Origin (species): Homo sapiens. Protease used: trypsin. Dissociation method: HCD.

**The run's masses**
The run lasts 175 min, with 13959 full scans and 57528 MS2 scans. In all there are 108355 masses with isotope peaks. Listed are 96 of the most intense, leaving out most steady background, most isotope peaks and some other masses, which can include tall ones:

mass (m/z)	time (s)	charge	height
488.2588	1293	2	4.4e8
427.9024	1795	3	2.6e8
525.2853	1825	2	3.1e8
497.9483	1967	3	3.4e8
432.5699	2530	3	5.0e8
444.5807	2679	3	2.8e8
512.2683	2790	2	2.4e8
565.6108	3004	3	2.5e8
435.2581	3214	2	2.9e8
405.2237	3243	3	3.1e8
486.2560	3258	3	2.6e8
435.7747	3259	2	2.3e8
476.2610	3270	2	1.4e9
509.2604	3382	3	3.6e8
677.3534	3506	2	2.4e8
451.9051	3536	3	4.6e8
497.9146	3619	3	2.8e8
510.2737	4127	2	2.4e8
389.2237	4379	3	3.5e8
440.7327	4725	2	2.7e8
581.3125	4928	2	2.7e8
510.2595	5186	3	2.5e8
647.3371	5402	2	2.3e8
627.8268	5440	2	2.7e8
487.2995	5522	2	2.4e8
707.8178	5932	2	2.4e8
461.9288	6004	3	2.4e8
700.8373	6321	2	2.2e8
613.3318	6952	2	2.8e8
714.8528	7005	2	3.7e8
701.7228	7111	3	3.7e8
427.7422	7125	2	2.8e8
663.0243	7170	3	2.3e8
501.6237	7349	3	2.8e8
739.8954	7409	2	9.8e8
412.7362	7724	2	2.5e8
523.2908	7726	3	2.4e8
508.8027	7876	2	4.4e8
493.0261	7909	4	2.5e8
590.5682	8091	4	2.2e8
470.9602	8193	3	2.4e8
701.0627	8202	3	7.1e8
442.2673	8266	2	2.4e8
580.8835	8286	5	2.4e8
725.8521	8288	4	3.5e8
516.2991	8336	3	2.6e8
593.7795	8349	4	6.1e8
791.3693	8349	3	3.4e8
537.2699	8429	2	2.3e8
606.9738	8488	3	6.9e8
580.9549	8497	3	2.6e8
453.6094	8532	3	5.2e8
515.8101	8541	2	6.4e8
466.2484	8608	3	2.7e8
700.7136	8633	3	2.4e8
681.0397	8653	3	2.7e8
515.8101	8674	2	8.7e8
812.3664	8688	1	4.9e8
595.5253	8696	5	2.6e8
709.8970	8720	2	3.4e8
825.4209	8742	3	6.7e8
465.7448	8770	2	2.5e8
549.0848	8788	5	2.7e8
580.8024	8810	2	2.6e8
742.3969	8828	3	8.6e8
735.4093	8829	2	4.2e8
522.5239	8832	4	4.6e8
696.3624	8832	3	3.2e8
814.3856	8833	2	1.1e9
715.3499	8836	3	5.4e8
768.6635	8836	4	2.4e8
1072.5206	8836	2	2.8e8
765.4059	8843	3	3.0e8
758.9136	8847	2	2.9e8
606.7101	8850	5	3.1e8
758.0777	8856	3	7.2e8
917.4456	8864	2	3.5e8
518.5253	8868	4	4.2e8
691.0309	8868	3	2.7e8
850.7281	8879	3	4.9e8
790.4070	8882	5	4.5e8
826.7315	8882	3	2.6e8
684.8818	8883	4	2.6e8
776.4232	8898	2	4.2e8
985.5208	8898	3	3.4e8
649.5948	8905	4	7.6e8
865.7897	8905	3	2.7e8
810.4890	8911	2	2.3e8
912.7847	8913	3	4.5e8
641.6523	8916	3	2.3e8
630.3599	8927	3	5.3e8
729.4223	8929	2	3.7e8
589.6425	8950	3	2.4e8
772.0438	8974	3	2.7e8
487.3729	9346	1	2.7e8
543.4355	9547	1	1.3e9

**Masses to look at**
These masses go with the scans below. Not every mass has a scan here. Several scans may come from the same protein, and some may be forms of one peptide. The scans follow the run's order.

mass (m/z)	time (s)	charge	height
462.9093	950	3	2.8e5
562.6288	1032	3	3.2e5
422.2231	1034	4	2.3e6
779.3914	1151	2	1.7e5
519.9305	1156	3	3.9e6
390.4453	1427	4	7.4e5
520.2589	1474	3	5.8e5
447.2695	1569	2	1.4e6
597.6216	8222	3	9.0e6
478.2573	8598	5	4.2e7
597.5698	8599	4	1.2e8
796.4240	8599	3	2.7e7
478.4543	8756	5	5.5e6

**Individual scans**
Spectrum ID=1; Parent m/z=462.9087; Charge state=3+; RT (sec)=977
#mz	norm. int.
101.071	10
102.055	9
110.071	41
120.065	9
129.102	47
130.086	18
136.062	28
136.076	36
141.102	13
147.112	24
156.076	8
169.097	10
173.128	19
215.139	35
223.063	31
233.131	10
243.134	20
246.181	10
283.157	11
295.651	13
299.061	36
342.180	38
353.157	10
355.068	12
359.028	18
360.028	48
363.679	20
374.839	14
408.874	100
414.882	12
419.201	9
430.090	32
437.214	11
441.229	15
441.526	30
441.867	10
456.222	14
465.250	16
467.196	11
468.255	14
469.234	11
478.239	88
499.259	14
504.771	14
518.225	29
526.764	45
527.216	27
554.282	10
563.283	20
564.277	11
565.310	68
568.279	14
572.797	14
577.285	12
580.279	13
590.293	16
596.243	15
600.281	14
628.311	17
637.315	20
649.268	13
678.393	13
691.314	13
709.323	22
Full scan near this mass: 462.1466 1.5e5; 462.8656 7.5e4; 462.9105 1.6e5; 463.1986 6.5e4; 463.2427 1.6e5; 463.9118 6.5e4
Possible sequences:
* IETNHNLPPSHK [99%]
Protein: Isocitrate dehydrogenase [NAD] subunit gamma, mitochondrial (IDH3G, P51553)
Explained peaks:
565.310 y5
129.102 y1-H2O
110.071 immonium H
215.139 a2
147.112 y1
709.323 b6
243.134 b2
637.315 y11²⁺
130.086 y1-NH3
628.311 y11-H2O²⁺
465.250 y8²⁺
468.255 y4
572.797 y10²⁺
691.314 b6-H2O
678.393 y6
564.277 y10-NH3²⁺
467.196 int(TNHN)
283.157 y5²⁺
353.157 int(TNH)
419.201 int(PPSH)
102.055 immonium E

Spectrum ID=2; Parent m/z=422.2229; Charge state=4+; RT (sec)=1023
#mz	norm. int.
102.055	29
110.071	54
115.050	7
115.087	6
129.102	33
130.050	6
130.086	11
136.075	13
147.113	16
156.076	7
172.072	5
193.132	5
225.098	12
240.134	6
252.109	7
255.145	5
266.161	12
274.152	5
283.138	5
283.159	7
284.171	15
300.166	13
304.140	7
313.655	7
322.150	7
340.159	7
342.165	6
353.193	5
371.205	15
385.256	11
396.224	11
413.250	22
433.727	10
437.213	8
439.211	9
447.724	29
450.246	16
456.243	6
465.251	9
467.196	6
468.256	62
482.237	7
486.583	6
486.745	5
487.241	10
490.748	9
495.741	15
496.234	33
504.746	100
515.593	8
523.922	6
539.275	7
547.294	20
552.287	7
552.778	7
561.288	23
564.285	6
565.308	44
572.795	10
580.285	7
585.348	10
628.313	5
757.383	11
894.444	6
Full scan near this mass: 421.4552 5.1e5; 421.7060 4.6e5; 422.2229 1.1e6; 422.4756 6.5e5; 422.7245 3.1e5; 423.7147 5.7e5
Against scan 1, this peptide measures about 299.16 Da heavier. Shared peaks include scan 1's y1, y4, y5, y5²⁺, y8²⁺ and y10²⁺.
Possible sequences:
* KGNIETNHNLPPSHK [99%]
Protein: Isocitrate dehydrogenase [NAD] subunit gamma, mitochondrial (IDH3G, P51553)
Explained peaks:
504.746 b9²⁺
468.256 y4
110.071 immonium H
565.308 y5
129.102 y1-H2O
496.234 b9-NH3²⁺
102.055 immonium E
447.724 b8²⁺
561.288 b10²⁺
413.250 b4
547.294 y5-H2O
450.246 y4-H2O
147.113 y1
495.741 b9-H2O²⁺
371.205 y3
284.171 y2
300.166 b3
266.161 y2-H2O
225.098 int(SH)
757.383 b7
396.224 b4-NH3
385.256 a4
130.086 y1-NH3
572.795 y10²⁺
439.211 b8-NH3²⁺
465.251 y8²⁺
552.778 b10-NH3²⁺
283.159 y5²⁺
552.287 b10-H2O²⁺
304.140 int(PSH-H2O)
322.150 int(PSH)
252.109 int(NH)
456.243 y8-H2O²⁺
467.196 int(TNHN)
894.444 b8
564.285 y10-NH3²⁺
274.152 y5-H2O²⁺
628.313 y11-H2O²⁺
283.138 b3-NH3
353.193 y3-H2O
172.072 int(GN)

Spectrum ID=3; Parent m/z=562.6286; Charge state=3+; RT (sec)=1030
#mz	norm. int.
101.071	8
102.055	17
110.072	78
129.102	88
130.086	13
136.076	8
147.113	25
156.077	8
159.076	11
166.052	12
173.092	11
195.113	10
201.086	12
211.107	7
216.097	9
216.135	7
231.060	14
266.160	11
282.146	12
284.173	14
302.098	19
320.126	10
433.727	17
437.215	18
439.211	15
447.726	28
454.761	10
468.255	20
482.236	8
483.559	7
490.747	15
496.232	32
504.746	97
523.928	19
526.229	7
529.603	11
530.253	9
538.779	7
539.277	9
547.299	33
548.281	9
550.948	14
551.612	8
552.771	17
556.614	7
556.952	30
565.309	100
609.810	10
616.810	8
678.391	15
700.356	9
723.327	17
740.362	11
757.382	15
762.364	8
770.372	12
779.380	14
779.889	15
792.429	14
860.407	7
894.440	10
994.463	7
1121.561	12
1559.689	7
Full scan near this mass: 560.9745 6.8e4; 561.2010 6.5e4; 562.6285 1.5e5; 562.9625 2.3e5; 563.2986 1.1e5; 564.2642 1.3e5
The same neutral mass as scan 2, in a different charge state and at about the same time. The peaks in common include scan 2's b7, b8, b8²⁺, b9²⁺, y1, y2, y4 and y5.
Possible sequences:
* KGNIETNHNLPPSHK [99%]
Protein: Isocitrate dehydrogenase [NAD] subunit gamma, mitochondrial (IDH3G, P51553)
Explained peaks:
565.309 y5
504.746 b9²⁺
129.102 y1-H2O
110.072 immonium H
547.299 y5-H2O
496.232 b9-NH3²⁺
556.952 precursor-NH3³⁺
447.726 b8²⁺
147.113 y1
468.255 y4
552.771 b10-NH3²⁺
102.055 immonium E
678.391 y6
439.211 b8-NH3²⁺
757.382 b7
792.429 y7
779.380 y14²⁺
284.173 y2
130.086 y1-NH3
282.146 int(PPS)
770.372 b14²⁺
1121.561 b10
740.362 b7-NH3
266.160 y2-H2O
609.810 b11²⁺
894.440 b8
195.113 int(PP)
216.097 int(TN)
548.281 y5-NH3
556.614 precursor-H2O³⁺

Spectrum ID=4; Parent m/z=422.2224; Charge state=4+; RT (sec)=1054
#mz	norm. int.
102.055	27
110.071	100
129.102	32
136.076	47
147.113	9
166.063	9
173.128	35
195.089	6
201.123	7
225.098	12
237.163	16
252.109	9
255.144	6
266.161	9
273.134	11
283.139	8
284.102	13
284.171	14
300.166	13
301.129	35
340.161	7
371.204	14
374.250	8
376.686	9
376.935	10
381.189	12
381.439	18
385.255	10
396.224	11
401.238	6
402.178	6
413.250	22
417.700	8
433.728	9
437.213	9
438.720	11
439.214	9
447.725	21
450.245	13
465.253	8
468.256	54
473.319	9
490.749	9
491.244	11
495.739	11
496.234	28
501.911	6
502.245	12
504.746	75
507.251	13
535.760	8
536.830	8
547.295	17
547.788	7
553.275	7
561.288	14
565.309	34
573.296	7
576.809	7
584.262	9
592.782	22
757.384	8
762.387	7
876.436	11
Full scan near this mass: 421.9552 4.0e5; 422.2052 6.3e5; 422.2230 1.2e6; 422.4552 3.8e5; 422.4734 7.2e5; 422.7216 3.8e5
The same precursor as scan 2. The peaks in common include scan 2's b9²⁺, b10²⁺, y1, y2, y3, y4, y5 and y8²⁺.
Possible sequences:
* KGNIETNHNLPPSHK [99%]
Protein: Isocitrate dehydrogenase [NAD] subunit gamma, mitochondrial (IDH3G, P51553)
Explained peaks:
110.071 immonium H
504.746 b9²⁺
468.256 y4
565.309 y5
129.102 y1-H2O
496.234 b9-NH3²⁺
102.055 immonium E
413.250 b4
447.725 b8²⁺
547.295 y5-H2O
284.171 y2
561.288 b10²⁺
371.204 y3
300.166 b3
450.245 y4-H2O
225.098 int(SH)
438.720 b8-H2O²⁺
876.436 b8-H2O
495.739 b9-H2O²⁺
396.224 b4-NH3
385.255 a4
147.113 y1
439.214 b8-NH3²⁺
252.109 int(NH)
266.161 y2-H2O
757.384 b7
465.253 y8²⁺
283.139 b3-NH3

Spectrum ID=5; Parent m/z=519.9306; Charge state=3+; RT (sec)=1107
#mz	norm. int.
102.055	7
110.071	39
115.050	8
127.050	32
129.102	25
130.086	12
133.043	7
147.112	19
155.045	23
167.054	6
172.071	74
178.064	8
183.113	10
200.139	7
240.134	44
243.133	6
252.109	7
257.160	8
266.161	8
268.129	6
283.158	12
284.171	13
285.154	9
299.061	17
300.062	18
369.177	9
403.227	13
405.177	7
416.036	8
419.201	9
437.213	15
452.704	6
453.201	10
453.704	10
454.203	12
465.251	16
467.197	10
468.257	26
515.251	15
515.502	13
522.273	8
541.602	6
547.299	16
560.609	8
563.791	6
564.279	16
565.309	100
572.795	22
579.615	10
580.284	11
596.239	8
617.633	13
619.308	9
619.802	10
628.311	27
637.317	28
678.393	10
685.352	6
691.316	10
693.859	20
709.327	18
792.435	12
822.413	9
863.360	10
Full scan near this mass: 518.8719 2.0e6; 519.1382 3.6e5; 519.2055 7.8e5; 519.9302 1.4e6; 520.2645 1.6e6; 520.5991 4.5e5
Relative to scan 4, the neutral mass is about 128.09 Da lighter. The peaks in common include that scan's y1, y2, y4, y5 and y8²⁺. Shifted by that mass: that scan's b3 to 172.071 (b2 here), b4 to 285.154 (b3 here).
Possible sequences:
* GNIETNHNLPPSHK [99%]
Protein: Isocitrate dehydrogenase [NAD] subunit gamma, mitochondrial (IDH3G, P51553)
Explained peaks:
565.309 y5
172.071 b2
110.071 immonium H
637.317 y11²⁺
628.311 y11-H2O²⁺
468.257 y4
129.102 y1-H2O
155.045 b2-NH3
572.795 y10²⁺
693.859 y12²⁺
147.112 y1
547.299 y5-H2O
465.251 y8²⁺
564.279 y10-NH3²⁺
284.171 y2
283.158 y5²⁺
792.435 y7
130.086 y1-NH3
678.393 y6
863.360 b8-NH3
467.197 int(TNHN)
285.154 b3
419.201 int(PPSH)
257.160 a3
266.161 y2-H2O
522.273 y9²⁺
102.055 immonium E
252.109 int(NH)
268.129 b3-NH3
685.352 y12-NH3²⁺
563.791 y10-H2O²⁺
243.133 int(IE)

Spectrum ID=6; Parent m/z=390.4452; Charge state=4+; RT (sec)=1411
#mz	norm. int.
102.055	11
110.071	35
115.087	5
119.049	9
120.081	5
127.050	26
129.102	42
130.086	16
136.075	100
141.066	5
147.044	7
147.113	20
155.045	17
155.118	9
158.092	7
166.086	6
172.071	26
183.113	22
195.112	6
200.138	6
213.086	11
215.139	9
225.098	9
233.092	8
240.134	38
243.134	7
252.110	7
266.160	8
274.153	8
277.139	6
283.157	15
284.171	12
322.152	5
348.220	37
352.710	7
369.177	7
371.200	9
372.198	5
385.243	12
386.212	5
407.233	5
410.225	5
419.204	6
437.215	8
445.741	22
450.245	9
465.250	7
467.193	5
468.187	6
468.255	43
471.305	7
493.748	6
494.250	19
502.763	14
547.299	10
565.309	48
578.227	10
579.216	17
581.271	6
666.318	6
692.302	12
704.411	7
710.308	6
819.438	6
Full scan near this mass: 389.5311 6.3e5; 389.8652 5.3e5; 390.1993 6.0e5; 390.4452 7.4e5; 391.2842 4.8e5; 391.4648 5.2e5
Relative to scan 5, the neutral mass is about 0.98 Da heavier. Shared peaks include that scan's b2, y1, y2, y4, y5, y5²⁺ and y8²⁺.
Possible sequences:
* GNIETN(+0.98)HNLPPSHK [80%]
* GNIETNHN(+0.98)LPPSHK [10%]
Too few site-determining ions to place the modification firmly.
Protein: Isocitrate dehydrogenase [NAD] subunit gamma, mitochondrial (IDH3G, P51553)
Explained peaks for the leading candidate:
565.309 y5
468.255 y4
129.102 y1-H2O
110.071 immonium H
172.071 b2
147.113 y1
155.045 b2-NH3
130.086 y1-NH3
283.157 y5²⁺
284.171 y2
102.055 immonium E
547.299 y5-H2O
450.245 y4-H2O
371.200 y3
274.153 y5-H2O²⁺
266.160 y2-H2O
465.250 y8²⁺
419.204 int(PPSH)
322.152 int(PSH)

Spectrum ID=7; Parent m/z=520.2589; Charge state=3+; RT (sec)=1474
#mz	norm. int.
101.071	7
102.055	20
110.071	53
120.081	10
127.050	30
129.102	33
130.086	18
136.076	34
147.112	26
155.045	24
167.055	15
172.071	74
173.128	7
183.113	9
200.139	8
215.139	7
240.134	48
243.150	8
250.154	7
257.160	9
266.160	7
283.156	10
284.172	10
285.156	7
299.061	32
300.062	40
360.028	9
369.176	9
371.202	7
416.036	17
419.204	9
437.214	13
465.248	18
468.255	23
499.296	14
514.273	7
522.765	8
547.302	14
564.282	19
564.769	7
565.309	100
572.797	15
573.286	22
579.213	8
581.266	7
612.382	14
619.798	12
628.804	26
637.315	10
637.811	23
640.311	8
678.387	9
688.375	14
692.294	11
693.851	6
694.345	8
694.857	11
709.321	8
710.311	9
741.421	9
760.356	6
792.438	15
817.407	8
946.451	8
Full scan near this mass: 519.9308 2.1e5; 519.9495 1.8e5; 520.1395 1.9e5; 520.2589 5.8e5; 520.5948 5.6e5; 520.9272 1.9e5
Against scan 5, the neutral mass is about 0.98 Da heavier. Recurring here: that scan's y1, y2, y4, y5, y5²⁺, y6, y7 and y8²⁺. Shifted by that mass, divided by the ion's charge: scan 5's y9²⁺ to 522.765, y10²⁺ to 573.286, y11²⁺ to 637.811, y12²⁺ to 694.345.
Possible sequences:
* GNIETN(+0.98)HNLPPSHK [98%]
Protein: Isocitrate dehydrogenase [NAD] subunit gamma, mitochondrial (IDH3G, P51553)
Explained peaks:
565.309 y5
172.071 b2
110.071 immonium H
129.102 y1-H2O
147.112 y1
628.804 y11-H2O²⁺
155.045 b2-NH3
637.811 y11²⁺
468.255 y4
573.286 y10²⁺
102.055 immonium E
564.282 y10-H2O²⁺
130.086 y1-NH3
465.248 y8²⁺
792.438 y7
547.302 y5-H2O
283.156 y5²⁺
284.172 y2
419.204 int(PPSH)
678.387 y6
257.160 a3
694.345 y12²⁺
522.765 y9²⁺
564.769 y10-NH3²⁺
285.156 b3
266.160 y2-H2O
371.202 y3

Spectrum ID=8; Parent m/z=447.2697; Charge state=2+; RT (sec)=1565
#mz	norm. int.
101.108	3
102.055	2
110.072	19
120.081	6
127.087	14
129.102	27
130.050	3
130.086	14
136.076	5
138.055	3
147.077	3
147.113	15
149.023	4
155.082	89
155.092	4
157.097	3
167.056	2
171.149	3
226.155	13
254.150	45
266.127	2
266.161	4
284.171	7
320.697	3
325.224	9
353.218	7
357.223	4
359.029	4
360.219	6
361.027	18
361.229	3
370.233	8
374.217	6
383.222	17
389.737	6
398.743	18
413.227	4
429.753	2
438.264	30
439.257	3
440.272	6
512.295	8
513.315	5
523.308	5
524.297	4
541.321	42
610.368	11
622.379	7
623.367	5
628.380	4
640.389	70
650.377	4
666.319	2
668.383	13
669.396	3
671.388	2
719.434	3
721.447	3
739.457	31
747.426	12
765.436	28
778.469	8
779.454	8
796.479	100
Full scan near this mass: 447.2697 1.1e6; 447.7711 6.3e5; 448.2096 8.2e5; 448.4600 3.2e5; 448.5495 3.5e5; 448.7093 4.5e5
Possible sequences:
* PGVVTRHK [99%]
Protein: Isocitrate dehydrogenase [NAD] subunit gamma, mitochondrial (IDH3G, P51553)
Explained peaks:
796.479 y7
155.082 b2
640.389 y5
254.150 b3
541.321 y4
739.457 y6
438.264 precursor-H2O²⁺
129.102 y1-H2O
110.072 immonium H
398.743 y7²⁺
147.113 y1
127.087 a2
130.086 y1-NH3
226.155 a3
747.426 b7
610.368 b6
325.224 a4
778.469 y7-H2O
370.233 y6²⁺
779.454 y7-NH3
284.171 y2
622.379 y5-H2O
353.218 b4
389.737 y7-H2O²⁺
440.272 y3
374.217 b7²⁺
623.367 y5-NH3
523.308 y4-H2O
266.161 y2-H2O
357.223 int(VTR)
524.297 y4-NH3
320.697 y5²⁺
361.229 y6-H2O²⁺
719.434 a7
101.108 immonium K
157.097 int(GV)
721.447 y6-H2O

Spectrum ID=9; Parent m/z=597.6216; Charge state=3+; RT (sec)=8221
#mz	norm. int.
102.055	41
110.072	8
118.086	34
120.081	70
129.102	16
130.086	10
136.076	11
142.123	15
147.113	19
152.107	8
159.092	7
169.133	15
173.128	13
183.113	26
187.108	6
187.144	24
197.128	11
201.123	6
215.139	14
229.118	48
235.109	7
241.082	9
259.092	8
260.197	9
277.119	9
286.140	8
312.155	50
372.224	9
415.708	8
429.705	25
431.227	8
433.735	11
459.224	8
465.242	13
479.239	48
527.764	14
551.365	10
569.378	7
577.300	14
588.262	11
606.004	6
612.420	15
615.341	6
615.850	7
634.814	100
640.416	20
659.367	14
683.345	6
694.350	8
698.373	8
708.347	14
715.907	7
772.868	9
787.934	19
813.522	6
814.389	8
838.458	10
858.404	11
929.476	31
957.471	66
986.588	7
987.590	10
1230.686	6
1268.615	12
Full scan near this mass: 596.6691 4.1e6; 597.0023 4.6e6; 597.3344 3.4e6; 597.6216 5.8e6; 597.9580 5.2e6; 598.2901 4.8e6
Possible sequences:
* SVFRHAC(+57.02)VPVDFEEV [99%]
Protein: Isocitrate dehydrogenase [NAD] subunit gamma, mitochondrial (IDH3G, P51553)
Explained peaks:
634.814 b11²⁺
120.081 immonium F
957.471 b8
312.155 int(PVD)
479.239 b8²⁺
229.118 y2-H2O
102.055 immonium E
118.086 y1
929.476 a8
429.705 b7²⁺
169.133 int(VP-CO)
527.764 b9²⁺
708.347 b12²⁺
577.300 b10²⁺
1268.615 b11
858.404 b7
197.128 int(VP)
588.262 int(PVDFE)
772.868 b13²⁺
241.082 int(EE-H2O)
277.119 int(FE)
459.224 int(PVDF)
110.072 immonium H
698.373 b6
259.092 int(EE)
187.108 b2

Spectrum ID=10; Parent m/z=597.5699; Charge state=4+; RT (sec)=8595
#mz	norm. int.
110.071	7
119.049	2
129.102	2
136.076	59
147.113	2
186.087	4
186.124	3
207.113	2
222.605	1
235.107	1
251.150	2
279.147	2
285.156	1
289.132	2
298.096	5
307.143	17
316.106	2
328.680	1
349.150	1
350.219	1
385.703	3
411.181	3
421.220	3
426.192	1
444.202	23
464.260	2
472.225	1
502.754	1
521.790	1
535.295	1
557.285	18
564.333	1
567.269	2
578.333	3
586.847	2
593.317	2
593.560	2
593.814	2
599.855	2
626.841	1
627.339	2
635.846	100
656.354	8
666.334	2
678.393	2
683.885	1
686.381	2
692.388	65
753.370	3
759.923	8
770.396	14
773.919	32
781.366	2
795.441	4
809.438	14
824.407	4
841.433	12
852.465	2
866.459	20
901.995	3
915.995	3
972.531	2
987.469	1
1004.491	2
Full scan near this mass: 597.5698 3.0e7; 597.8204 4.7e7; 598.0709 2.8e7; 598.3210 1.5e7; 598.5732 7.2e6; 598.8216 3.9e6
Possible sequences:
* SRNNILRTSLDLYANVIHC(+57.02)K [99%]
Protein: Isocitrate dehydrogenase [NAD] subunit gamma, mitochondrial (IDH3G, P51553)
Explained peaks:
635.846 b11²⁺
692.388 b12²⁺
136.076 immonium Y
773.919 b13²⁺
444.202 y3
866.459 b15²⁺
557.285 y4
307.143 y2
770.396 y6
809.438 b14²⁺
841.433 y7
656.354 y5
110.071 immonium H
298.096 int(HC(+57.02))
824.407 y7-NH3
186.087 int(AN)
753.370 y6-NH3
915.995 b16²⁺
411.181 int(IHC(+57.02))
421.220 y7²⁺
578.333 b10²⁺
385.703 y6²⁺
251.150 int(IH)
1004.491 y8
289.132 y2-H2O
279.147 y4²⁺
972.531 b17²⁺
593.317 precursor-NH3⁴⁺
627.339 b11-NH3²⁺
464.260 int(NVIH)
147.113 y1
129.102 y1-H2O
207.113 int(YA-CO)
222.605 y3²⁺
502.754 y8²⁺
472.225 b4
521.790 b9²⁺
350.219 int(VIH)
426.192 y3-H2O
626.841 b11-H2O²⁺
328.680 y5²⁺
349.150 int(YAN)
235.107 int(YA)
285.156 int(ANV)
987.469 y8-NH3

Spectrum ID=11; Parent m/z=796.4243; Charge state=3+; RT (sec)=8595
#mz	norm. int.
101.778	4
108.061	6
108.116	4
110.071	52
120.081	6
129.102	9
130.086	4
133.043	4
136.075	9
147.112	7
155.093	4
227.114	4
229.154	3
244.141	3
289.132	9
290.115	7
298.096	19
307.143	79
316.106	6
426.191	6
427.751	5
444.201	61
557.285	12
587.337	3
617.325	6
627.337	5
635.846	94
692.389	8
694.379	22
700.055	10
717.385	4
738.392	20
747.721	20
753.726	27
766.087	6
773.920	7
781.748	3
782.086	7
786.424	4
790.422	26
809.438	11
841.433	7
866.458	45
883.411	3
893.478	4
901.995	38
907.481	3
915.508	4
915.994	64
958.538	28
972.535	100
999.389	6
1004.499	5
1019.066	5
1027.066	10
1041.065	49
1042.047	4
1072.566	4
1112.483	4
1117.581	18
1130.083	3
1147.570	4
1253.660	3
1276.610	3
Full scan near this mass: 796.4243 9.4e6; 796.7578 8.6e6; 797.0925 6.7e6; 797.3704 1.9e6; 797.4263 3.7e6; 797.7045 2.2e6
Same neutral mass as scan 10, in a different charge state and at about the same time. Shared peaks include that scan's b16²⁺, b17²⁺, y1, y2, y3, y4, y7 and y8.
Possible sequences:
* SRNNILRTSLDLYANVIHC(+57.02)K [99%]
Protein: Isocitrate dehydrogenase [NAD] subunit gamma, mitochondrial (IDH3G, P51553)
Explained peaks:
972.535 b17²⁺
635.846 b11²⁺
307.143 y2
915.994 b16²⁺
444.201 y3
110.071 immonium H
1041.065 b18²⁺
866.458 b15²⁺
790.422 precursor-H2O³⁺
298.096 int(HC(+57.02))
1117.581 y9
557.285 y4
809.438 b14²⁺
136.075 immonium Y
289.132 y2-H2O
129.102 y1-H2O
692.389 b12²⁺
773.920 b13²⁺
147.112 y1
290.115 y2-NH3
841.433 y7
426.191 y3-H2O
1004.499 y8
627.337 b11-NH3²⁺
427.751 b7²⁺
227.114 b2-NH3
1072.566 y18²⁺
130.086 y1-NH3
133.043 immonium C(cam)
1253.660 b11-NH3
907.481 b16-NH3²⁺
244.141 b2

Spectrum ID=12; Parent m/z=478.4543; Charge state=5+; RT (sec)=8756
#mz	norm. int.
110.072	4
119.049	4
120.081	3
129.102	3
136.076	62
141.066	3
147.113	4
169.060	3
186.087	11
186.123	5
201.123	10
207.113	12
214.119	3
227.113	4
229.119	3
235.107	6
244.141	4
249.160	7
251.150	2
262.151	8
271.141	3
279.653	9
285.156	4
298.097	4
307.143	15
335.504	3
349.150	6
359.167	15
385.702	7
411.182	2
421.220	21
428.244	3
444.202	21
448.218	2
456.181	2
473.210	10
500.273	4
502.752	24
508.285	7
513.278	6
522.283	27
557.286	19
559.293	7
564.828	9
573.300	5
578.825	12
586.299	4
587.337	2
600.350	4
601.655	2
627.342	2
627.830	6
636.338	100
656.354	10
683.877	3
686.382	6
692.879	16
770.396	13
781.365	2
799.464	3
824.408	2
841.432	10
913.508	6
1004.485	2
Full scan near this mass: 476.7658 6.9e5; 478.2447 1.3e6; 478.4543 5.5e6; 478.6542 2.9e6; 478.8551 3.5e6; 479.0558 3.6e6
Against scan 11, the neutral mass is about 0.98 Da heavier. Shared peaks include that scan's b2, y1, y2, y3, y4 and y7. Moved by the same mass, divided by the ion's charge: scan 11's b7²⁺ to 428.244, b11²⁺ to 636.338, b12²⁺ to 692.879.
Possible sequences:
* SRN(+0.98)NILRTSLDLYANVIHC(+57.02)K [80%]
* SRNN(+0.98)ILRTSLDLYANVIHC(+57.02)K [20%]
Too few site-determining ions to place the modification firmly.
Protein: Isocitrate dehydrogenase [NAD] subunit gamma, mitochondrial (IDH3G, P51553)
Explained peaks for the leading candidate:
636.338 b11²⁺
136.076 immonium Y
522.283 b9²⁺
502.752 y8²⁺
444.202 y3
421.220 y7²⁺
557.286 y4
692.879 b12²⁺
307.143 y2
359.167 b3
770.396 y6
578.825 b10²⁺
207.113 int(YA-CO)
186.087 int(AN)
841.432 y7
473.210 b4
656.354 y5
201.123 int(SL)
385.702 y6²⁺
559.293 y9²⁺
235.107 int(YA)
349.150 int(YAN)
627.830 b11-NH3²⁺
513.278 b9-H2O²⁺
186.123 int(NV-CO)
285.156 int(ANV)
110.072 immonium H
298.097 int(HC(+57.02))
147.113 y1
244.141 b2
586.299 b5
227.113 b2-NH3
229.119 int(LD)
428.244 b7²⁺
683.877 b12-H2O²⁺
129.102 y1-H2O
335.504 y8³⁺
214.119 int(NV)
824.408 y7-NH3
456.181 b4-NH3
448.218 int(YANV)
251.150 int(IH)
411.182 int(IHC(+57.02))
601.655 y15³⁺

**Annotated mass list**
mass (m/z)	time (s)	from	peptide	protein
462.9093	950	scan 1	IETNHNLPPSHK	IDH3G
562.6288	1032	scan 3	KGNIETNHNLPPSHK	IDH3G
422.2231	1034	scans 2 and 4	KGNIETNHNLPPSHK	IDH3G
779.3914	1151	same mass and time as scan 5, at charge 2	GNIETNHNLPPSHK	IDH3G
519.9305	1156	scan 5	GNIETNHNLPPSHK	IDH3G
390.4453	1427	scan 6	GNIETN(+0.98)HNLPPSHK (site uncertain)	IDH3G
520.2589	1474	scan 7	GNIETN(+0.98)HNLPPSHK	IDH3G
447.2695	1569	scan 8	PGVVTRHK	IDH3G
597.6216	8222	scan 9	SVFRHAC(+57.02)VPVDFEEV	IDH3G
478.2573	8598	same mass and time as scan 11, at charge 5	SRNNILRTSLDLYANVIHC(+57.02)K	IDH3G
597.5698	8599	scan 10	SRNNILRTSLDLYANVIHC(+57.02)K	IDH3G
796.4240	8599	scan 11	SRNNILRTSLDLYANVIHC(+57.02)K	IDH3G
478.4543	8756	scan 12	SRN(+0.98)NILRTSLDLYANVIHC(+57.02)K (site uncertain)	IDH3G

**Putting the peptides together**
- Scans 1, 2, 3, 4, 5, 6, 7, 8, 9, 10, 11 and 12: 6 peptides of Isocitrate dehydrogenase [NAD] subunit gamma, mitochondrial (IDH3G, P51553). These scans cover residues 75-89, 115-149 and 152-159 of its 393 residues.